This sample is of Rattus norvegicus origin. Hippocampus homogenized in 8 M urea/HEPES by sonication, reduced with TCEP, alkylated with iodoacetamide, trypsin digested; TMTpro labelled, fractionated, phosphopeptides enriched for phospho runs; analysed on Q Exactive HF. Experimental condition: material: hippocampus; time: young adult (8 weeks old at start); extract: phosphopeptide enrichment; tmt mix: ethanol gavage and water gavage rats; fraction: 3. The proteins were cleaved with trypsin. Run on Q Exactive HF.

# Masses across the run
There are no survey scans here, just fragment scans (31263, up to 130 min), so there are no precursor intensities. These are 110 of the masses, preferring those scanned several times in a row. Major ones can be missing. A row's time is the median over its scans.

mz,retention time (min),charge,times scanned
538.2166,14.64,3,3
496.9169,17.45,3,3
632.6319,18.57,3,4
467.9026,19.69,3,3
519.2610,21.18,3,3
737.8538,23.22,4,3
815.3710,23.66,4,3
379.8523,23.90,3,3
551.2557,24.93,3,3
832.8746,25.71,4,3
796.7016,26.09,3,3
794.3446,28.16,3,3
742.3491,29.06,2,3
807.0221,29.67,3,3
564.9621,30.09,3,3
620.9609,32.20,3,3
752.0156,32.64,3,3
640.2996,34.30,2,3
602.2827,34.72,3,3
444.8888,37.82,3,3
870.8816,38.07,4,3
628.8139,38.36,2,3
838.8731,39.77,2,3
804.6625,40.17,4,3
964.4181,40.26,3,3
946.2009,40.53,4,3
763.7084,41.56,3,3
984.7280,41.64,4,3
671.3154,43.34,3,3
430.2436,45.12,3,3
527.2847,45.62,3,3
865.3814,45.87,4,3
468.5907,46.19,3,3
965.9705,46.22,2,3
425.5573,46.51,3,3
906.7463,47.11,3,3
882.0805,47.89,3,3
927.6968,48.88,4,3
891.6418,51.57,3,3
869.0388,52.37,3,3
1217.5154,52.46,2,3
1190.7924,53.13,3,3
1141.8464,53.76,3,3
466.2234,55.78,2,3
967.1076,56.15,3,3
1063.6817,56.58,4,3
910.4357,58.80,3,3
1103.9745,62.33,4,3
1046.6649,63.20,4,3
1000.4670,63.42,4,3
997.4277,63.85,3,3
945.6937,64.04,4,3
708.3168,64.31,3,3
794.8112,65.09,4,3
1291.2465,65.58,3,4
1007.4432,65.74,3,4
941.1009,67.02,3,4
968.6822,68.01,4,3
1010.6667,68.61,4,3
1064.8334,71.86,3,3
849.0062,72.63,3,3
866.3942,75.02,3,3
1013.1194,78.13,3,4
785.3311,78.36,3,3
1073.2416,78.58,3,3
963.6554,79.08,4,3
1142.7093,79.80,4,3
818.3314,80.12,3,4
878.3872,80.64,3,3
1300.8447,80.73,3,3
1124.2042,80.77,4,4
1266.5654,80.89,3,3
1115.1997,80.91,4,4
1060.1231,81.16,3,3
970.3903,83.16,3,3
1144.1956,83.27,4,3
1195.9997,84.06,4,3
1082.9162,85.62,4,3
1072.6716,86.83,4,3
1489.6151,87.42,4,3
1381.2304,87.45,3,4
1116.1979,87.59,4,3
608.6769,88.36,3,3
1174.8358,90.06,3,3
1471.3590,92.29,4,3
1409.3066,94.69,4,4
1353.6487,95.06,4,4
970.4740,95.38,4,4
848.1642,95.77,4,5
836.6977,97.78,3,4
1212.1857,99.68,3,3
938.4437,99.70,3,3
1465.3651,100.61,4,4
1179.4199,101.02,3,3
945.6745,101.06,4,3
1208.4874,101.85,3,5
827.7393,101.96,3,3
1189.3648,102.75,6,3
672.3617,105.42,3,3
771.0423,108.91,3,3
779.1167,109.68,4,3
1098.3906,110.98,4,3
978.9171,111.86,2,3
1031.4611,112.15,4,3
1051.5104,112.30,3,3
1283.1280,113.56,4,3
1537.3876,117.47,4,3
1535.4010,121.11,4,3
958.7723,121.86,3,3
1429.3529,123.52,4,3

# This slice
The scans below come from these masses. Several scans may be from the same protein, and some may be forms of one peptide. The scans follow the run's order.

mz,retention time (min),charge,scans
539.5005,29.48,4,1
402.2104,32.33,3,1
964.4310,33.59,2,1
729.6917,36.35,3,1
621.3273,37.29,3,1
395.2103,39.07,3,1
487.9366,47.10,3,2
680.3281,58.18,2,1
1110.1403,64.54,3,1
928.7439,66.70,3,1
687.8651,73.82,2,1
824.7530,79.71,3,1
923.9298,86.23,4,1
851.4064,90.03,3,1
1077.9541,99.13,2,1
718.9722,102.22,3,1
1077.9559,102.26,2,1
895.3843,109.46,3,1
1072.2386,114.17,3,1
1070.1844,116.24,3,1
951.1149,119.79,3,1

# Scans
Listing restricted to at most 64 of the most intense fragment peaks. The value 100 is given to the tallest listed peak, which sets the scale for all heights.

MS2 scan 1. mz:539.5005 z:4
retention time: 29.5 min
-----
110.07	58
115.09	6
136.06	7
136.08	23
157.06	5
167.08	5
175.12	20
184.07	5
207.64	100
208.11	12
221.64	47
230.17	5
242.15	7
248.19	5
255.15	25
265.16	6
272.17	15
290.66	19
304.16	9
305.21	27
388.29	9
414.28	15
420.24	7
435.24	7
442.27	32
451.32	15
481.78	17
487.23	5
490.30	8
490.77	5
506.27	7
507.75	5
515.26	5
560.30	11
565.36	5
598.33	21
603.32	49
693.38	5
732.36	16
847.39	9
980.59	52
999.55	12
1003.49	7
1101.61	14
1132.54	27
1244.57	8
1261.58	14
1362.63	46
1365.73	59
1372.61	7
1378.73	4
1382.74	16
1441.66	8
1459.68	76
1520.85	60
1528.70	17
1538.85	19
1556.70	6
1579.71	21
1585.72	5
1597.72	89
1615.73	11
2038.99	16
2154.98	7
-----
What it could be:
  [TMTpro]-HSS[Phospho]PTEERDEPAYPR - strong
From: Mitogen-activated protein kinase kinase kinase 4 (Map3k4, A0A8I5ZUS1)
Identified fragments: 110.07 = imm H | 136.08 = imm Y | 175.12 = y1 | 221.64 = b1 2+ | 255.15 = y2-NH3 | 265.16 = b2 2+ | 272.17 = y2 | 305.21 = intact tag | 414.28 = a1 | 435.24 = y3 | 442.27 = b1 | 487.23 = y12 3+ | 506.27 = y4 | 598.33 = b3-H3PO4 | 603.32 = y5 | 732.36 = y6 | 847.39 = y7 | 1003.49 = y8 | 1132.54 = y9 | 1261.58 = y10 | 1362.63 = y11 | 1441.66 = y12-H2O | 1459.68 = y12 | 1528.70 = y13-H3PO4 | 1615.73 = y14-H3PO4 | 2154.98 = precursor

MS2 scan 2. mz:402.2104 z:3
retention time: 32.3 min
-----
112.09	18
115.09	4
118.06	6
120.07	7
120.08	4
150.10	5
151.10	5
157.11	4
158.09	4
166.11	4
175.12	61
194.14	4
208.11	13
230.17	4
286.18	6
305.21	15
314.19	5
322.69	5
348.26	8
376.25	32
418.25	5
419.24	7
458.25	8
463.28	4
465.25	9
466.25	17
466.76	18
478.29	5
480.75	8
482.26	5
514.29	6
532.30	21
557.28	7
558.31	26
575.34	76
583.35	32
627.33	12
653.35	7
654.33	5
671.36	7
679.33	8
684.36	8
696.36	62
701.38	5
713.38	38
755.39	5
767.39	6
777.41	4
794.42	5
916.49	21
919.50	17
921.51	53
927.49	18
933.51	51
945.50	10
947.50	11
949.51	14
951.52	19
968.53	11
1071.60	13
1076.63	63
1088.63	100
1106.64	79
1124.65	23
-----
What it could be:
  [TMTpro]-ASS[Phospho]PFRR - very strong
From: Nucleolar and coiled-body phosphoprotein 1 (Nolc1, P41777)
Identified fragments: 112.09 = imm R-NH3 | 120.08 = imm F | 157.11 = y1-H2O | 158.09 = y1-NH3 | 166.11 = y2 2+ | 175.12 = y1 | 305.21 = intact tag | 314.19 = y2-NH3 | 322.69 = y5-H3PO4 2+ | 348.26 = a1 | 376.25 = b1 | 463.28 = b2 | 478.29 = y3 | 532.30 = b3-H3PO4 | 558.31 = y4-NH3 | 575.34 = y4

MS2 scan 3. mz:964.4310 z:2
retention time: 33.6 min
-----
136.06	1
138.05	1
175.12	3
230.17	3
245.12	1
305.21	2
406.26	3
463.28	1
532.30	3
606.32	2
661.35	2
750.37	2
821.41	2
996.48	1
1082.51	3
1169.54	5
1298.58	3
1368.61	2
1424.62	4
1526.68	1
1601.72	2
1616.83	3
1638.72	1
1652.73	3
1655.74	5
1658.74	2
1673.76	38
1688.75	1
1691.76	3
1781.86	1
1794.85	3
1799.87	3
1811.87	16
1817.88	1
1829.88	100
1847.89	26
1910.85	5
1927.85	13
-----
What it could be:
  [TMTpro]-TGS[Phospho]ESSSSAGSSGSLSR - strong
From: cAMP regulated phosphoprotein 21 (Arpp21, A0A0G2JVX9)
Identified fragments: 175.12 = y1 | 245.12 = y2-NH3 | 305.21 = intact tag | 406.26 = b1 | 463.28 = b2 | 532.30 = b3-H3PO4 | 606.32 = y6 | 661.35 = b4-H3PO4 | 750.37 = y8 | 821.41 = y9 | 1082.51 = y12 | 1169.54 = y13 | 1298.58 = y14 | 1368.61 = b13-H3PO4 | 1424.62 = y16-H3PO4 | 1927.85 = precursor

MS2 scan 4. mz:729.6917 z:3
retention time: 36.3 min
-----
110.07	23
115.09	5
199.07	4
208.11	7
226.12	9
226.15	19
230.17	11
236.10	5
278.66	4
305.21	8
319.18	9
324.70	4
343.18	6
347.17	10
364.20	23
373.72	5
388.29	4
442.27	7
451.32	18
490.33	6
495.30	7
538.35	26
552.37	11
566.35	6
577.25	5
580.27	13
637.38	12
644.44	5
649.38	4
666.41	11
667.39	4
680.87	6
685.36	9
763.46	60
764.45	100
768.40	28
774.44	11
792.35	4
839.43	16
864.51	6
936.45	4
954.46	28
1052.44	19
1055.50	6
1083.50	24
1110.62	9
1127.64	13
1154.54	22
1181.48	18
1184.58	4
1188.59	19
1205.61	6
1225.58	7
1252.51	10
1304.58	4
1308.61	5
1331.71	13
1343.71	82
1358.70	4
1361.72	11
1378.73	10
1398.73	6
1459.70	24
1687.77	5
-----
What it could be:
  [TMTpro]-HNET[Phospho]ADEAATPQSK[TMTpro] - very strong
From: Nucleolar and coiled-body phosphoprotein 1 (Nolc1, P41777)
Identified fragments: 110.07 = imm H | 226.12 = PQ internal | 278.66 = b2 2+ | 305.21 = intact tag | 324.70 = y3-H2O 2+ | 343.18 = b3 2+ | 373.72 = y4-NH3 2+ | 442.27 = b1 | 451.32 = y1 | 538.35 = y2 | 649.38 = y3-NH3 | 666.41 = y3 | 685.36 = b3 | 763.46 = y4 | 768.40 = b4-H3PO4 | 839.43 = b5-H3PO4 | 864.51 = y5 | 954.46 = b6-H3PO4 | 1052.44 = b6 | 1083.50 = b7-H3PO4 | 1154.54 = b8-H3PO4 | 1181.48 = b7 | 1225.58 = b9-H3PO4 | 1252.51 = b8

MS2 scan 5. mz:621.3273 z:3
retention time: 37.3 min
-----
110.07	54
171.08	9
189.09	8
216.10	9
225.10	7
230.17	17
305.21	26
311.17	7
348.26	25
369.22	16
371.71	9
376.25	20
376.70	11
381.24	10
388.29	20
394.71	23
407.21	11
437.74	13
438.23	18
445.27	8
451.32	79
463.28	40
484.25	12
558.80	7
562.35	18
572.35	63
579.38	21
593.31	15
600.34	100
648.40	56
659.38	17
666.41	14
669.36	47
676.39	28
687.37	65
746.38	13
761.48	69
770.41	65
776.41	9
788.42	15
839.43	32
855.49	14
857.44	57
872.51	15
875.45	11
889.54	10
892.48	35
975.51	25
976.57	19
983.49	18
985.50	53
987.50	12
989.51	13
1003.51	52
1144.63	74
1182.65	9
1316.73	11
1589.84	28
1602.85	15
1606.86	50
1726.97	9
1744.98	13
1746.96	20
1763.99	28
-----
What it could be:
  [TMTpro]-ASHSTSQLS[Phospho]QK[TMTpro] - very strong
From: WD repeat-containing protein 37 (Wdr37, A0ABK0LE87)
Identified fragments: 110.07 = imm H | 171.08 = ST-H2O internal | 189.09 = ST internal | 216.10 = SQ internal | 225.10 = SH internal | 305.21 = intact tag | 348.26 = a1 | 376.25 = b1 | 381.24 = y4-H3PO4 2+ | 394.71 = b5 2+ | 438.23 = b6 2+ | 445.27 = b2-H2O | 451.32 = y1 | 463.28 = b2 | 558.80 = b8 2+ | 562.35 = y2-NH3 | 572.35 = a3 | 579.38 = y2 | 593.31 = b9-H3PO4 2+ | 600.34 = b3 | 648.40 = y3-H3PO4 | 659.38 = a4 | 669.36 = b4-H2O | 687.37 = b4 | 746.38 = y3 | 761.48 = y4-H3PO4 | 770.41 = b5-H2O | 788.42 = b5 | 857.44 = b6-H2O | 875.45 = b6 | 889.54 = y5-H3PO4 | 975.51 = a7 | 976.57 = y6-H3PO4 | 985.50 = b7-H2O | 1003.51 = b7

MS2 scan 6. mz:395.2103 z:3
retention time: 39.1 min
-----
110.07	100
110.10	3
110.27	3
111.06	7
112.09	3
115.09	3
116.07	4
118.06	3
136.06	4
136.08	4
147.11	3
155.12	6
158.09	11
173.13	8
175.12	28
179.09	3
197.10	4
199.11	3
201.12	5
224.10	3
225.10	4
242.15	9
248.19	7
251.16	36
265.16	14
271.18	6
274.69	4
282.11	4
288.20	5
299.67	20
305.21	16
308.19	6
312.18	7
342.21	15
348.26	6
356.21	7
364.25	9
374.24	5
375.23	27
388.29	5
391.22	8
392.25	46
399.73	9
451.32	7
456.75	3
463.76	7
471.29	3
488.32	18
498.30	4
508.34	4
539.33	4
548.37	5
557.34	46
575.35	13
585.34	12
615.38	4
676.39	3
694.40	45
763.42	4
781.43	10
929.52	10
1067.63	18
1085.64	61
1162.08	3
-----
What it could be:
  [TMTpro]-SHS[Phospho]LSIR - very strong
From: WD repeat-containing protein 37 (Wdr37, A0ABK0LE87)
Identified fragments: 110.07 = imm H | 112.09 = imm R-NH3 | 158.09 = y1-NH3 | 173.13 = LS-CO internal | 175.12 = y1 | 201.12 = LS internal | 265.16 = b2 2+ | 271.18 = y2-NH3 | 288.20 = y2 | 299.67 = b3-H3PO4 2+ | 305.21 = intact tag | 364.25 = a1 | 375.23 = y3 | 392.25 = b1 | 399.73 = b5-H3PO4 2+ | 471.29 = y4-NH3 | 488.32 = y4 | 557.34 = y5-H3PO4 | 694.40 = y6-H3PO4

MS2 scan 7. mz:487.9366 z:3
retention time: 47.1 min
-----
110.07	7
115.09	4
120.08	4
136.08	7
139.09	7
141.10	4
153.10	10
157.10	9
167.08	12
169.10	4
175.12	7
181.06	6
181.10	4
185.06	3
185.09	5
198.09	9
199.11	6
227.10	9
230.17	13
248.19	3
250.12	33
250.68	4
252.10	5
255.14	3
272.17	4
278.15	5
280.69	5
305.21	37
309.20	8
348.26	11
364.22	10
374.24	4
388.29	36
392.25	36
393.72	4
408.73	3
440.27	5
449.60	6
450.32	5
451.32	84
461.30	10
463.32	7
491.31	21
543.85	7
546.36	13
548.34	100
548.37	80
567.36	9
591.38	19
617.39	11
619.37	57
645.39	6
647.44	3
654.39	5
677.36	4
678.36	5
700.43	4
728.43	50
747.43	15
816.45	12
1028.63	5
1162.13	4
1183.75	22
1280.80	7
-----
What it could be:
  [TMTpro]-SVGAQS[Phospho]PK[TMTpro] - very strong
From: Nucleolar and coiled-body phosphoprotein 1 (Nolc1, P41777)
Identified fragments: 157.10 = VG internal | 305.21 = intact tag | 309.20 = y3-H3PO4 2+ | 392.25 = b1 | 451.32 = y1 | 463.32 = a2 | 491.31 = b2 | 548.34 = b3 | 548.37 = y2 | 591.38 = a4 | 617.39 = y3-H3PO4 | 619.37 = b4 | 747.43 = b5 | 816.45 = b6-H3PO4

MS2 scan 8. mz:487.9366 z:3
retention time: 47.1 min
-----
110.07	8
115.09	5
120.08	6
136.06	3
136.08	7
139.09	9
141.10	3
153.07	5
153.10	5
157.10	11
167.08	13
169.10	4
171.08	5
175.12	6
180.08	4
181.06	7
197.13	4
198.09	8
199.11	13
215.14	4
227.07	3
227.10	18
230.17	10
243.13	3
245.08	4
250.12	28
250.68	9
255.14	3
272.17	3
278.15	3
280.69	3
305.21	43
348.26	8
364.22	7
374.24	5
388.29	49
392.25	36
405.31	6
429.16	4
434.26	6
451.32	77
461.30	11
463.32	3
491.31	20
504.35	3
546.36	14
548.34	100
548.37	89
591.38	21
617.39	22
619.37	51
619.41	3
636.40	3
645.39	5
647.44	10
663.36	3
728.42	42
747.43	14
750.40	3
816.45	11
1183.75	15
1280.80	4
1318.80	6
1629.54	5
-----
The same precursor as scan 7 and at about the same time. Recurring here: that scan's b1, b2, b3, b4, b5, y1 and y2.
What it could be:
  [TMTpro]-SVGAQS[Phospho]PK[TMTpro] - very strong
From: Nucleolar and coiled-body phosphoprotein 1 (Nolc1, P41777)
Identified fragments: 157.10 = VG internal | 305.21 = intact tag | 392.25 = b1 | 451.32 = y1 | 463.32 = a2 | 491.31 = b2 | 548.34 = b3 | 548.37 = y2 | 591.38 = a4 | 617.39 = y3-H3PO4 | 619.37 = b4 | 747.43 = b5 | 816.45 = b6-H3PO4

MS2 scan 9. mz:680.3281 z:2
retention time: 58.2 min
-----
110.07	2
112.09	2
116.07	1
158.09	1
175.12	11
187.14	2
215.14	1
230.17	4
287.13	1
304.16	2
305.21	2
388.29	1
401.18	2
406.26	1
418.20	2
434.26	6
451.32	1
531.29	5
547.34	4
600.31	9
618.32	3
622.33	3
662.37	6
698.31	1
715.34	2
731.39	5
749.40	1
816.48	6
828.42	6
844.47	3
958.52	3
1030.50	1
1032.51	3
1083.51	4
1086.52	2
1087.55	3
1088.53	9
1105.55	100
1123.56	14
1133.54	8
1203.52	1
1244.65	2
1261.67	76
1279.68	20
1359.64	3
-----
What it could be:
  [TMTpro]-EIDS[Phospho]LNER - very strong
From: WD repeat-containing protein 37 (Wdr37, A0ABK0LE87)
Identified fragments: 112.09 = imm R-NH3 | 158.09 = y1-NH3 | 175.12 = y1 | 287.13 = y2-NH3 | 304.16 = y2 | 305.21 = intact tag | 401.18 = y3-NH3 | 406.26 = a1 | 418.20 = y3 | 434.26 = b1 | 531.29 = y4 | 547.34 = b2 | 600.31 = y5-H3PO4 | 662.37 = b3 | 715.34 = y6-H3PO4 | 731.39 = b4-H3PO4 | 828.42 = y7-H3PO4 | 844.47 = b5-H3PO4 | 958.52 = b6-H3PO4 | 1359.64 = precursor

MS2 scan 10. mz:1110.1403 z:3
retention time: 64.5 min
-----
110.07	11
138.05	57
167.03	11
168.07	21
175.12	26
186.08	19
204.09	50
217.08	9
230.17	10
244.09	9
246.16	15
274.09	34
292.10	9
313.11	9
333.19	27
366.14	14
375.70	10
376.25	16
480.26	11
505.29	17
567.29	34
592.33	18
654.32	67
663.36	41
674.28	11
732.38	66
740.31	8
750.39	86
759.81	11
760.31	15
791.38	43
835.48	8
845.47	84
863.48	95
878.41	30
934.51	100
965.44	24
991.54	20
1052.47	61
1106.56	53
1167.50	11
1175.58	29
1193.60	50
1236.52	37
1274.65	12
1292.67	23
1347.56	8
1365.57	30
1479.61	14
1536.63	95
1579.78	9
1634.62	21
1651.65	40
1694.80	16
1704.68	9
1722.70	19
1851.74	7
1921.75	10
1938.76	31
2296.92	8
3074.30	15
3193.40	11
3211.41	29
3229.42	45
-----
What it could be:
  [TMTpro]-AESASLAGDSVSEADGNES[Phospho]DSSSHSSFSAR - very strong
From: Golgin A3 (Golga3, D3ZLD5)
Identified fragments: 110.07 = imm H | 175.12 = y1 | 217.08 = ES internal | 244.09 = NE internal | 246.16 = y2 | 333.19 = y3 | 376.25 = b1 | 480.26 = y4 | 505.29 = b2 | 567.29 = y5 | 592.33 = b3 | 654.32 = y6 | 663.36 = b4 | 732.38 = b5-H2O | 740.31 = y14-H3PO4 2+ | 750.39 = b5 | 791.38 = y7 | 835.48 = a6 | 845.47 = b6-H2O | 863.48 = b6 | 878.41 = y8 | 934.51 = b7 | 965.44 = y9 | 991.54 = b8 | 1052.47 = y10 | 1106.56 = b9 | 1167.50 = y11 | 1175.58 = b10-H2O | 1193.60 = b10 | 1236.52 = y12-H3PO4 | 1274.65 = b11-H2O | 1292.67 = b11 | 1365.57 = y13-H3PO4 | 1479.61 = y14-H3PO4 | 1536.63 = y15-H3PO4 | 1579.78 = b14 | 1634.62 = y15 | 1651.65 = y16-H3PO4 | 1694.80 = b15 | 1722.70 = y17-H3PO4 | 1851.74 = y18-H3PO4 | 1938.76 = y19-H3PO4 | 2296.92 = y23-H3PO4

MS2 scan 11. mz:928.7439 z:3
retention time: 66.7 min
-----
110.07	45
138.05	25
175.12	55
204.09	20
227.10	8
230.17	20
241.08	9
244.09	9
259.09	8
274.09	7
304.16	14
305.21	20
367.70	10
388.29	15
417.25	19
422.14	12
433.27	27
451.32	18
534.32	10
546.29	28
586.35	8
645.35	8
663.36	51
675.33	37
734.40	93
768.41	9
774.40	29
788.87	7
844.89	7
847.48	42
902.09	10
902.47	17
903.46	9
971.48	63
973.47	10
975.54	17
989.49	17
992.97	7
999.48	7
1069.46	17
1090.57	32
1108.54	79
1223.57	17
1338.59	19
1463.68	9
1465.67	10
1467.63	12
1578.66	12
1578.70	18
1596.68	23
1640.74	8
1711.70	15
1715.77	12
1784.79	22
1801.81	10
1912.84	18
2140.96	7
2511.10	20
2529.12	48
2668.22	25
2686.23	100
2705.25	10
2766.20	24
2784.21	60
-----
What it could be:
  [TMTpro]-QTEALQDEEDDHS[Phospho]QVEELER - very strong
From: Pyridoxal-dependent decarboxylase domain-containing protein 1 (Pdxdc1, A0A1W2Q6L1)
Identified fragments: 110.07 = imm H | 175.12 = y1 | 241.08 = EE-H2O internal | 244.09 = QD internal | 259.09 = EE internal | 304.16 = y2 | 305.21 = intact tag | 417.25 = y3 | 433.27 = b1 | 534.32 = b2 | 546.29 = y4 | 645.35 = b3-H2O | 663.36 = b3 | 675.33 = y5 | 734.40 = b4 | 774.40 = y6 | 847.48 = b5 | 971.48 = y8-H3PO4 | 975.54 = b6 | 1069.46 = y8 | 1090.57 = b7 | 1108.54 = y9-H3PO4 | 1223.57 = y10-H3PO4 | 1338.59 = y11-H3PO4 | 1463.68 = b10 | 1467.63 = y12-H3PO4 | 1578.70 = b11 | 1596.68 = y13-H3PO4 | 1711.70 = y14-H3PO4 | 1715.77 = b12 | 1784.79 = b13-H3PO4 | 1912.84 = b14-H3PO4 | 2140.96 = b16-H3PO4 | 2784.21 = precursor

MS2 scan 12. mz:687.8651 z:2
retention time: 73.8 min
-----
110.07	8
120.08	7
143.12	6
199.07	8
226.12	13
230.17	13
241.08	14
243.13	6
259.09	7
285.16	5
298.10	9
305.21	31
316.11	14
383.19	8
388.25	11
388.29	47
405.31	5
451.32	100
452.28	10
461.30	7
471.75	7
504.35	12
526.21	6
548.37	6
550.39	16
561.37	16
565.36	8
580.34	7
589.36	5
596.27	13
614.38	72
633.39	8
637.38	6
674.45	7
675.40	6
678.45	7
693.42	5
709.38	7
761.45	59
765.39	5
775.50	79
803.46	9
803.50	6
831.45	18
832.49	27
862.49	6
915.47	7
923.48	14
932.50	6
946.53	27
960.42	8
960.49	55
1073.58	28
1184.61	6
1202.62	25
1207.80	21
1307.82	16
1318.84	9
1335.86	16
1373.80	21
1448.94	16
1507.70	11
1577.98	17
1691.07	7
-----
What it could be:
  EEGLNAFYK[TMTpro] - very strong
From: Solute carrier family 25 member 3 (Slc25a3, P16036)
Identified fragments: 120.08 = imm F | 241.08 = b2-H2O | 259.09 = b2 | 285.16 = GLN internal | 298.10 = b3-H2O | 305.21 = intact tag | 316.11 = b3 | 451.32 = y1 | 526.21 = b5-NH3 | 596.27 = b6-H2O | 614.38 = y2 | 761.45 = y3 | 832.49 = y4 | 946.53 = y5

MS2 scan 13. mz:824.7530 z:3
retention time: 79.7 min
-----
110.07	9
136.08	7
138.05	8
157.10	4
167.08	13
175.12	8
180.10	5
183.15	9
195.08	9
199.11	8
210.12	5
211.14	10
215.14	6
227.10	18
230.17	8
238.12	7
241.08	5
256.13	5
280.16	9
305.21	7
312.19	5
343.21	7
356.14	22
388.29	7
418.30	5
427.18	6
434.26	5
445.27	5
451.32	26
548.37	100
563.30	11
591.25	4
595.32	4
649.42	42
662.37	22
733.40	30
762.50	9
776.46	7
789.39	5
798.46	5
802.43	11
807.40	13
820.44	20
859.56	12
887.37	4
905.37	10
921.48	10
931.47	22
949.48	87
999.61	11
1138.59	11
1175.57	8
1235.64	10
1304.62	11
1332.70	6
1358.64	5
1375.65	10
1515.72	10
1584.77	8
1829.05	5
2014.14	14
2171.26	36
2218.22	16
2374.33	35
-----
What it could be:
  [TMTpro]-EEVASEPEEAAS[Phospho]PITPK[TMTpro] - very strong
From: Nucleolar protein 56 (Nop56, F7FCF9)
Identified fragments: 183.15 = PI-CO internal | 199.11 = TP internal | 211.14 = PI internal | 215.14 = IT internal | 227.10 = EP internal | 305.21 = intact tag | 312.19 = PIT internal | 356.14 = EPE internal | 427.18 = PEEA internal | 434.26 = b1 | 451.32 = y1 | 548.37 = y2 | 563.30 = b2 | 649.42 = y3 | 662.37 = b3 | 733.40 = b4 | 762.50 = y4 | 802.43 = b5-H2O | 820.44 = b5 | 859.56 = y5 | 921.48 = a6 | 931.47 = b6-H2O | 949.48 = b6 | 999.61 = y7-H3PO4 | 1175.57 = b8 | 1304.62 = b9 | 1375.65 = b10 | 1515.72 = b12-H3PO4

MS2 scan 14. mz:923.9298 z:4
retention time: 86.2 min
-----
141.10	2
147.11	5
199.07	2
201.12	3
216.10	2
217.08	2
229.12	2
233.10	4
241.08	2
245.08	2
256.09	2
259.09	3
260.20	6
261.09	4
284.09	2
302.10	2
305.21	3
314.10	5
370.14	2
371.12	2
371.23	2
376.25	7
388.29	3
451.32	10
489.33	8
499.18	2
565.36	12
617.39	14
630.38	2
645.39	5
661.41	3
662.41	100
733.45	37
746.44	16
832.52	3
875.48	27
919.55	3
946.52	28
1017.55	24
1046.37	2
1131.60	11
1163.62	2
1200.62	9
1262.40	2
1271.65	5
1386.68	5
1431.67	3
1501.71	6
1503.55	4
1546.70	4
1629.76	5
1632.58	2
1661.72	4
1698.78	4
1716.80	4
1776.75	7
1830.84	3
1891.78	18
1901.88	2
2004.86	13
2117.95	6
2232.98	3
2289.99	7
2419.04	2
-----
What it could be:
  [TMTpro]-ALQEEAANS[Phospho]ADDQSGGANTDSLDESVAPNK[TMTpro] - very strong
From: Double-stranded RNA-specific adenosine deaminase (Adar, P55266)
Identified fragments: 199.07 = TD-H2O internal | 201.12 = SL internal | 216.10 = QS internal | 217.08 = TD internal | 229.12 = LD internal | 241.08 = EE-H2O internal | 245.08 = DE internal | 259.09 = EE internal | 302.10 = ADD internal | 305.21 = intact tag | 376.25 = b1 | 451.32 = y1 | 489.33 = b2 | 565.36 = y2 | 617.39 = b3 | 645.39 = y3-NH3 | 662.41 = y3 | 733.45 = y4 | 746.44 = b4 | 832.52 = y5 | 875.48 = b5 | 919.55 = y6 | 946.52 = b6 | 1017.55 = b7 | 1131.60 = b8 | 1163.62 = y8 | 1200.62 = b9-H3PO4 | 1271.65 = b10-H3PO4 | 1386.68 = b11-H3PO4 | 1501.71 = b12-H3PO4 | 1629.76 = b13-H3PO4 | 1716.80 = b14-H3PO4 | 1830.84 = b16-H3PO4 | 1901.88 = b17-H3PO4

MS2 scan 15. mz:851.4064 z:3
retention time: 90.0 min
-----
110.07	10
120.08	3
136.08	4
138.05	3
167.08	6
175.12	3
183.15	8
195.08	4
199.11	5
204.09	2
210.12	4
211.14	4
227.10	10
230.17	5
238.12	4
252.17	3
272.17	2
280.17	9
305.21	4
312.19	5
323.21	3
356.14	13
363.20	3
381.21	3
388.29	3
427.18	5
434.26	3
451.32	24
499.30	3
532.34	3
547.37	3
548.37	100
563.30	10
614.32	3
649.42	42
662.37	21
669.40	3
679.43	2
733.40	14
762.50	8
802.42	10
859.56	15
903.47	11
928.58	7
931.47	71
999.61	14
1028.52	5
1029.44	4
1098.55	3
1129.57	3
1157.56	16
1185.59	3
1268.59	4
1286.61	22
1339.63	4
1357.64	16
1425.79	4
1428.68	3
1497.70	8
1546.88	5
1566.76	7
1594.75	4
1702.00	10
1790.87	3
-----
Compared with scan 13, this peptide measures about 79.96 Da heavier. Recurring here: that scan's b2, b3, b4, y1, y2, y3, y4 and y5. Moved by the same mass: that scan's b6 to 1029.44.
What it could be:
  [TMTpro]-EEVAS[Phospho]EPEEAAS[Phospho]PITPK[TMTpro] - very strong
From: Nucleolar protein 56 (Nop56, F7FCF9)
Identified fragments: 183.15 = PI-CO internal | 199.11 = TP internal | 211.14 = PI internal | 227.10 = EP internal | 305.21 = intact tag | 312.19 = PIT internal | 356.14 = EPE internal | 427.18 = PEEA internal | 434.26 = b1 | 451.32 = y1 | 548.37 = y2 | 563.30 = b2 | 649.42 = y3 | 662.37 = b3 | 733.40 = b4 | 762.50 = y4 | 802.42 = b5-H3PO4 | 859.56 = y5 | 928.58 = y6-H3PO4 | 931.47 = b6-H3PO4 | 999.61 = y7-H3PO4 | 1028.52 = b7-H3PO4 | 1029.44 = b6 | 1157.56 = b8-H3PO4 | 1286.61 = b9-H3PO4 | 1357.64 = b10-H3PO4 | 1425.79 = y11-H3PO4 | 1428.68 = b11-H3PO4

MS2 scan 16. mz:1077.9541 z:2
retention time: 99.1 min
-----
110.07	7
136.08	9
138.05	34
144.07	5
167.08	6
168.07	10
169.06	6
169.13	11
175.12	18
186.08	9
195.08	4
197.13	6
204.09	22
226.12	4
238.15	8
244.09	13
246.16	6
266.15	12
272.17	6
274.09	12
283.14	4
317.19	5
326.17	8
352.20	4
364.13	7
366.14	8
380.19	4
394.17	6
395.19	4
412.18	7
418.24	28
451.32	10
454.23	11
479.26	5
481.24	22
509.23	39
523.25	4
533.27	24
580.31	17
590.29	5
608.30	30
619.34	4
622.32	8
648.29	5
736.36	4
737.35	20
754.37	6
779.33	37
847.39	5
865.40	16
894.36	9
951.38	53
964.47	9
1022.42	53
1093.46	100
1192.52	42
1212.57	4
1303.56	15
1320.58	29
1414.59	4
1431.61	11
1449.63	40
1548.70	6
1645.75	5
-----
What it could be:
  [Acetyl]-SGGVS[Phospho]PVEQVAAGDMDDTAAR - very strong
From: dipeptidyl-peptidase IV (Dpp9, A0A8I6GBE0)
Identified fragments: 169.06 = b2-H2O | 169.13 = PV-CO internal | 175.12 = y1 | 197.13 = PV internal | 244.09 = b3 | 246.16 = y2 | 317.19 = y3 | 326.17 = PVE internal | 364.13 = VS[Phospho]P internal | 412.18 = b5-H3PO4 | 418.24 = y4 | 454.23 = PVEQ internal | 509.23 = b6-H3PO4 | 533.27 = y5 | 608.30 = b7-H3PO4 | 648.29 = y6 | 737.35 = b8-H3PO4 | 779.33 = y7 | 865.40 = b9-H3PO4 | 894.36 = y8 | 951.38 = y9 | 964.47 = b10-H3PO4 | 1022.42 = y10 | 1093.46 = y11 | 1192.52 = y12 | 1303.56 = y13-NH3 | 1320.58 = y13 | 1431.61 = y14-H2O | 1449.63 = y14 | 1548.70 = y15 | 1645.75 = y16

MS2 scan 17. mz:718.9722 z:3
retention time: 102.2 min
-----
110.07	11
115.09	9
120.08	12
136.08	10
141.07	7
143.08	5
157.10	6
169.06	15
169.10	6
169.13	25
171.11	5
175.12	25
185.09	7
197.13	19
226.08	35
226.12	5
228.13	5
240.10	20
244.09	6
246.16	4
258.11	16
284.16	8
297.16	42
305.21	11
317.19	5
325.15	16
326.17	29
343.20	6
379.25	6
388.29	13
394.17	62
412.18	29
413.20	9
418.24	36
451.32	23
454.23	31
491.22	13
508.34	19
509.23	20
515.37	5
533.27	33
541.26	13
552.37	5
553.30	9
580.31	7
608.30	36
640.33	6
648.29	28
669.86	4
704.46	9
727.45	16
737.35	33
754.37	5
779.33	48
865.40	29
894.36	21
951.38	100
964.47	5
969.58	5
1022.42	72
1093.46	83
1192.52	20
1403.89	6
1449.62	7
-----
The same neutral mass as scan 16, in a different charge state, but 3 min later. A modification may sit on another residue here, which would move the fragments between the two sites. The peaks in common include that scan's y6, y7, y8, y9, y10, y11, y12 and y14.
What it could be:
  [Acetyl]-S[Phospho]GGVSPVEQVAAGDMDDTAAR - moderate
  [Acetyl]-SGGVS[Phospho]PVEQVAAGDMDDTAAR - very weak
From: dipeptidyl-peptidase IV (Dpp9, A0A8I6GBE0)
Identified fragments under the best match: 115.09 = AA-CO internal | 143.08 = AA internal | 157.10 = GV internal | 169.06 = b2-H3PO4 | 169.13 = PV-CO internal | 171.11 = VA internal | 175.12 = y1 | 185.09 = SP internal | 197.13 = PV internal | 226.08 = b3-H3PO4 | 228.13 = QV internal | 240.10 = EQ-H2O internal | 244.09 = AGD internal | 246.16 = y2 | 258.11 = EQ internal | 284.16 = VSP internal | 317.19 = y3 | 325.15 = b4-H3PO4 | 326.17 = PVE internal | 412.18 = b5-H3PO4 | 413.20 = SPVE internal | 418.24 = y4 | 454.23 = PVEQ internal | 509.23 = b6-H3PO4 | 533.27 = y5 | 553.30 = PVEQV internal | 608.30 = b7-H3PO4 | 648.29 = y6 | 737.35 = b8-H3PO4 | 779.33 = y7 | 865.40 = b9-H3PO4 | 894.36 = y8 | 951.38 = y9 | 964.47 = b10-H3PO4 | 1022.42 = y10 | 1093.46 = y11 | 1192.52 = y12 | 1449.62 = y14

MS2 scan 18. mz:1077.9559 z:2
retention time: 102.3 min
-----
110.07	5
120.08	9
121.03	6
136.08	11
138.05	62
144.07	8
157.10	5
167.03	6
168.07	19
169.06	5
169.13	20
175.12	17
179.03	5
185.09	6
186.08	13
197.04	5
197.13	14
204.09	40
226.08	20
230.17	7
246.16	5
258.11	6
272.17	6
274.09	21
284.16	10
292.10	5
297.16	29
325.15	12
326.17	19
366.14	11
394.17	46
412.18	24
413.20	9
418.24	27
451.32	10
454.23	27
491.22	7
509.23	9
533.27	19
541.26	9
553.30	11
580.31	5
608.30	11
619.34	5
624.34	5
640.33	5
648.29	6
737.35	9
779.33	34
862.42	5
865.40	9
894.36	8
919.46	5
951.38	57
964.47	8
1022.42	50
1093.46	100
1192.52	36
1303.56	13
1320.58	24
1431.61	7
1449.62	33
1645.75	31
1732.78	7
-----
The same precursor as scan 16, but 3 min later. A modification may sit on another residue here, which would move the fragments between the two sites. The peaks in common include that scan's y8, y9, y10, y11, y12, y13, y14 and y16.
What it could be:
  [Acetyl]-S[Phospho]GGVSPVEQVAAGDMDDTAAR - very strong
From: dipeptidyl-peptidase IV (Dpp9, A0A8I6GBE0)
Identified fragments: 157.10 = GV internal | 169.06 = b2-H3PO4 | 169.13 = PV-CO internal | 175.12 = y1 | 185.09 = SP internal | 197.13 = PV internal | 226.08 = b3-H3PO4 | 246.16 = y2 | 258.11 = EQ internal | 284.16 = VSP internal | 325.15 = b4-H3PO4 | 326.17 = PVE internal | 412.18 = b5-H3PO4 | 413.20 = SPVE internal | 418.24 = y4 | 454.23 = PVEQ internal | 509.23 = b6-H3PO4 | 533.27 = y5 | 553.30 = PVEQV internal | 608.30 = b7-H3PO4 | 624.34 = PVEQVA internal | 648.29 = y6 | 737.35 = b8-H3PO4 | 779.33 = y7 | 865.40 = b9-H3PO4 | 894.36 = y8 | 951.38 = y9 | 964.47 = b10-H3PO4 | 1022.42 = y10 | 1093.46 = y11 | 1192.52 = y12 | 1303.56 = y13-NH3 | 1320.58 = y13 | 1431.61 = y14-H2O | 1449.62 = y14 | 1645.75 = y16 | 1732.78 = y17

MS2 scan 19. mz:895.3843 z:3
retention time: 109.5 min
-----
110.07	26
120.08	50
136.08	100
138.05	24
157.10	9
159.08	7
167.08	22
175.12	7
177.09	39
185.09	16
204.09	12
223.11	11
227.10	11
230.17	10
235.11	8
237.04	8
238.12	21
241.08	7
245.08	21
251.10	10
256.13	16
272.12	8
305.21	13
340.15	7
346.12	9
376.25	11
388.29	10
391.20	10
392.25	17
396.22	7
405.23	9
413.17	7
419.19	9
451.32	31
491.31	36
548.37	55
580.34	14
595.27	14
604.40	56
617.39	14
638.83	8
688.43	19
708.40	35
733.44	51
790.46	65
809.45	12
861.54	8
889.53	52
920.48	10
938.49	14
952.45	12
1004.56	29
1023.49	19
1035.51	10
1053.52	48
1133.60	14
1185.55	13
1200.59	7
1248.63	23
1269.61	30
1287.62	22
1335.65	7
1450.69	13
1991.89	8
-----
What it could be:
  [TMTpro]-SVIEGVDEDSDLS[Phospho]DDEPSAYSA - strong
From: Lysosomal cobalamin transport escort protein LMBD1 (Lmbrd1, Q6AZ61)
Identified fragments: 136.08 = imm Y | 157.10 = GV internal | 159.08 = y2-H2O | 167.08 = PS-H2O internal | 177.09 = y2 | 185.09 = PS internal | 223.11 = YS-CO internal | 227.10 = EP internal | 235.11 = AY internal | 238.12 = PSA-H2O internal | 245.08 = DE internal | 251.10 = YS internal | 256.13 = PSA internal | 272.12 = GVD internal | 305.21 = intact tag | 340.15 = y3 | 392.25 = b1 | 419.19 = PSAY internal | 491.31 = b2 | 595.27 = y6 | 604.40 = b3 | 733.44 = b4 | 790.46 = b5 | 861.54 = a6 | 889.53 = b6 | 1004.56 = b7 | 1133.60 = b8 | 1248.63 = b9 | 1335.65 = b10 | 1450.69 = b11 | 1991.89 = b16-H3PO4

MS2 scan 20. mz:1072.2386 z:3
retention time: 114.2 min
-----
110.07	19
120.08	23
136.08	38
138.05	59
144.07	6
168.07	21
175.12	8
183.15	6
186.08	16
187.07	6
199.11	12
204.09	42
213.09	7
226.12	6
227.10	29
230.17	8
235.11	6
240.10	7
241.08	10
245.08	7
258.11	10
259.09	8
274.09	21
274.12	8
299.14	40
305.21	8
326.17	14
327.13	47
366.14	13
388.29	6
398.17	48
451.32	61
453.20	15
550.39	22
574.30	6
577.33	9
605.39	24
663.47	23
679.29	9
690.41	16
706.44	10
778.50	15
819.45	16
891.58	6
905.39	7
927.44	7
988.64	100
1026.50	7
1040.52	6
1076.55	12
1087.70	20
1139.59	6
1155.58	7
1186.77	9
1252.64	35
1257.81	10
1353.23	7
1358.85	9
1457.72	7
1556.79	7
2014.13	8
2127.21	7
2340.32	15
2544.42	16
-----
What it could be:
  YYALC[Carbamidomethyl]GFGGVLSC[Carbamidomethyl]GLTHTAVVPLDLVK[TMTpro] - very strong
From: Solute carrier family 25 member 3 (Slc25a3, P16036)
Identified fragments: 110.07 = imm H | 120.08 = imm F | 136.08 = imm Y | 235.11 = YA internal | 274.12 = LC[Carbamidomethyl] internal | 299.14 = a2 | 305.21 = intact tag | 326.17 = PLD internal | 327.13 = b2 | 398.17 = b3 | 451.32 = y1 | 550.39 = y2 | 663.47 = y3 | 778.50 = y4 | 891.58 = y5 | 988.64 = y6 | 1087.70 = y7 | 1186.77 = y8 | 1257.81 = y9 | 1358.85 = y10 | 2014.13 = y16 | 2127.21 = y17 | 2340.32 = y20 | 2544.42 = y22

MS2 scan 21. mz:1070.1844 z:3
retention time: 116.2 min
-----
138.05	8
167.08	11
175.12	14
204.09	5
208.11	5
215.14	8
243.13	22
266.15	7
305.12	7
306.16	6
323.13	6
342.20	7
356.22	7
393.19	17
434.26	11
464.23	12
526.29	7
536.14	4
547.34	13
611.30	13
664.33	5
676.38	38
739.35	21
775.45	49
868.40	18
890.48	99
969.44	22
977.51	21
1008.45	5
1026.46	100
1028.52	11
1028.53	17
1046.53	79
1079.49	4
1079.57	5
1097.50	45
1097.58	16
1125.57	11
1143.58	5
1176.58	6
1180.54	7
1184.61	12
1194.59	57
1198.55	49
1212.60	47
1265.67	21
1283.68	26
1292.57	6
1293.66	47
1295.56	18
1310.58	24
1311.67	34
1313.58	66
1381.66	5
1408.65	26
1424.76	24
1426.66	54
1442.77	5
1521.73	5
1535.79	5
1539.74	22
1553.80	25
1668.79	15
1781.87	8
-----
What it could be:
  [TMTpro]-EIEVDSS[Phospho]PSVLEILDTAGTEQFASMR - strong
From: Ras-related protein Rap-2b (Rap2b, P61227)
Identified fragments: 175.12 = y1 | 215.14 = IE-CO internal | 243.13 = IE internal | 306.16 = y2 | 342.20 = IEV internal | 356.22 = LEI internal | 393.19 = y3 | 434.26 = b1 | 464.23 = y4 | 526.29 = PSVLE internal | 547.34 = b2 | 611.30 = y5 | 676.38 = b3 | 739.35 = y6 | 775.45 = b4 | 868.40 = y7 | 890.48 = b5 | 969.44 = y8 | 977.51 = b6 | 1008.45 = y9-H2O | 1026.46 = y9 | 1046.53 = b7-H3PO4 | 1079.49 = y10-H2O | 1097.50 = y10 | 1143.58 = b8-H3PO4 | 1180.54 = y11-H2O | 1198.55 = y11 | 1295.56 = y12-H2O | 1310.58 = b9-H2O | 1313.58 = y12 | 1408.65 = y13-H2O | 1426.66 = y13 | 1442.77 = b11-H3PO4 | 1521.73 = y14-H2O | 1539.74 = y14 | 1668.79 = y15 | 1781.87 = y16

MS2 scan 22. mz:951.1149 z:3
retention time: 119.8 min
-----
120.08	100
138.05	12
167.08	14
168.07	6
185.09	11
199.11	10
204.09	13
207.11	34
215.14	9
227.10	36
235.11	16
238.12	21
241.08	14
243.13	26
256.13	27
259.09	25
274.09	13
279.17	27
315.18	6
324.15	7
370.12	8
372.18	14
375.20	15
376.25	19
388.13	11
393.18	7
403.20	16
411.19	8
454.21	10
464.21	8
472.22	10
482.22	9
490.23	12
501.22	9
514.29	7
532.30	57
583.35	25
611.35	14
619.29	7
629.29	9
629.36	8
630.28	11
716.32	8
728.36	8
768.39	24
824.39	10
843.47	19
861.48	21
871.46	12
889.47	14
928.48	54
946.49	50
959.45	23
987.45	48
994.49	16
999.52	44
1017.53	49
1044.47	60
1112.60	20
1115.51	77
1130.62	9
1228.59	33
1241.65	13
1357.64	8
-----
What it could be:
  [TMTpro]-ASS[Phospho]PPYGALEEELEPEPSAFSFL - strong
  [TMTpro]-AS[Phospho]SPPYGALEEELEPEPSAFSFL - very weak
From: Spermatogenesis associated 2-like (Spata2L, A0ABK0M6R4)
Identified fragments under the best match: 120.08 = imm F | 167.08 = PS-H2O internal | 185.09 = PS internal | 199.11 = EP-CO internal | 207.11 = FS-CO internal | 215.14 = LE-CO internal | 227.10 = EP internal | 235.11 = FS internal | 238.12 = PSA-H2O internal | 241.08 = EE-H2O internal | 243.13 = LE internal | 256.13 = PSA internal | 259.09 = EE internal | 279.17 = y2 | 324.15 = PEP internal | 370.12 = EEE-H2O internal | 372.18 = LEE internal | 376.25 = b1 | 388.13 = EEE internal | 393.18 = SAFS internal | 403.20 = PSAF internal | 411.19 = PEPS internal | 482.22 = PEPSA internal | 490.23 = PSAFS internal | 501.22 = LEEE internal | 532.30 = b3-H3PO4 | 629.29 = PEPSAF internal | 629.36 = b4-H3PO4 | 630.28 = b3 | 768.39 = y7 | 824.39 = b5 | 889.47 = b6-H3PO4 | 946.49 = b7-H3PO4 | 959.45 = a6 | 987.45 = b6 | 994.49 = y9 | 1017.53 = b8-H3PO4 | 1044.47 = b7 | 1115.51 = b8 | 1130.62 = b9-H3PO4 | 1228.59 = b9 | 1357.64 = b10

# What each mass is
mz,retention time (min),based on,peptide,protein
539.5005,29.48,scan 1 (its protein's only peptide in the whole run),[TMTpro]-HSS[Phospho]PTEERDEPAYPR,Map3k4 (rests on one peptide)
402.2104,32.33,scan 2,[TMTpro]-ASS[Phospho]PFRR,Nolc1
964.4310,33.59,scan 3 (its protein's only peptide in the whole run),[TMTpro]-TGS[Phospho]ESSSSAGSSGSLSR,Arpp21 (rests on one peptide)
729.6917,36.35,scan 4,[TMTpro]-HNET[Phospho]ADEAATPQSK[TMTpro],Nolc1
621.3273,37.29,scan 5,[TMTpro]-ASHSTSQLS[Phospho]QK[TMTpro],Wdr37
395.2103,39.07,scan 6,[TMTpro]-SHS[Phospho]LSIR,Wdr37
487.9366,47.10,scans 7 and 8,[TMTpro]-SVGAQS[Phospho]PK[TMTpro],Nolc1
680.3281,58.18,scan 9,[TMTpro]-EIDS[Phospho]LNER,Wdr37
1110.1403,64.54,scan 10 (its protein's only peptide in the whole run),[TMTpro]-AESASLAGDSVSEADGNES[Phospho]DSSSHSSFSAR,Golga3 (rests on one peptide)
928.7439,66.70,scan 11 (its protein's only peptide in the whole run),[TMTpro]-QTEALQDEEDDHS[Phospho]QVEELER,Pdxdc1 (rests on one peptide)
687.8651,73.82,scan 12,EEGLNAFYK[TMTpro],Slc25a3
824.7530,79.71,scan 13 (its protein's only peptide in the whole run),[TMTpro]-EEVASEPEEAAS[Phospho]PITPK[TMTpro],Nop56 (rests on one peptide)
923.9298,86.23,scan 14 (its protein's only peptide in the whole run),[TMTpro]-ALQEEAANS[Phospho]ADDQSGGANTDSLDESVAPNK[TMTpro],Adar (rests on one peptide)
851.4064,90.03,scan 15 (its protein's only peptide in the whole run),[TMTpro]-EEVAS[Phospho]EPEEAAS[Phospho]PITPK[TMTpro],Nop56 (rests on one peptide)
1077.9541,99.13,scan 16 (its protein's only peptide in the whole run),[Acetyl]-SGGVS[Phospho]PVEQVAAGDMDDTAAR,Dpp9 (rests on one peptide)
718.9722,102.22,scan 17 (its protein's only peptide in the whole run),[Acetyl]-S[Phospho]GGVSPVEQVAAGDMDDTAAR (site uncertain),Dpp9 (rests on one peptide)
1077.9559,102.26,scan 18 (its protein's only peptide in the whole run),[Acetyl]-S[Phospho]GGVSPVEQVAAGDMDDTAAR,Dpp9 (rests on one peptide)
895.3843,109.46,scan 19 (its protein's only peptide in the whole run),[TMTpro]-SVIEGVDEDSDLS[Phospho]DDEPSAYSA,Lmbrd1 (rests on one peptide)
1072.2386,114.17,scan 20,YYALC[Carbamidomethyl]GFGGVLSC[Carbamidomethyl]GLTHTAVVPLDLVK[TMTpro],Slc25a3
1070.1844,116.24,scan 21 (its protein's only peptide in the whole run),[TMTpro]-EIEVDSS[Phospho]PSVLEILDTAGTEQFASMR,Rap2b (rests on one peptide)
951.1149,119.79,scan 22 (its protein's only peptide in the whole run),[TMTpro]-ASS[Phospho]PPYGALEEELEPEPSAFSFL (site uncertain),Spata2L (rests on one peptide)

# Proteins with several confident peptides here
- Scans 2, 4, 7 and 8: 3 peptides of Nucleolar and coiled-body phosphoprotein 1 (Nolc1, P41777). These scans cover residues 313-320, 593-606 and 626-632 of its 704 residues.
- Scans 5, 6 and 9: 3 peptides of WD repeat-containing protein 37 (Wdr37, A0ABK0LE87). These scans cover residues 20-26, 82-89 and 111-121 of its 496 residues.
- Scans 12 and 20: 2 peptides of Solute carrier family 25 member 3 (Slc25a3, P16036). These scans cover residues 58-84 and 204-212 of its 356 residues.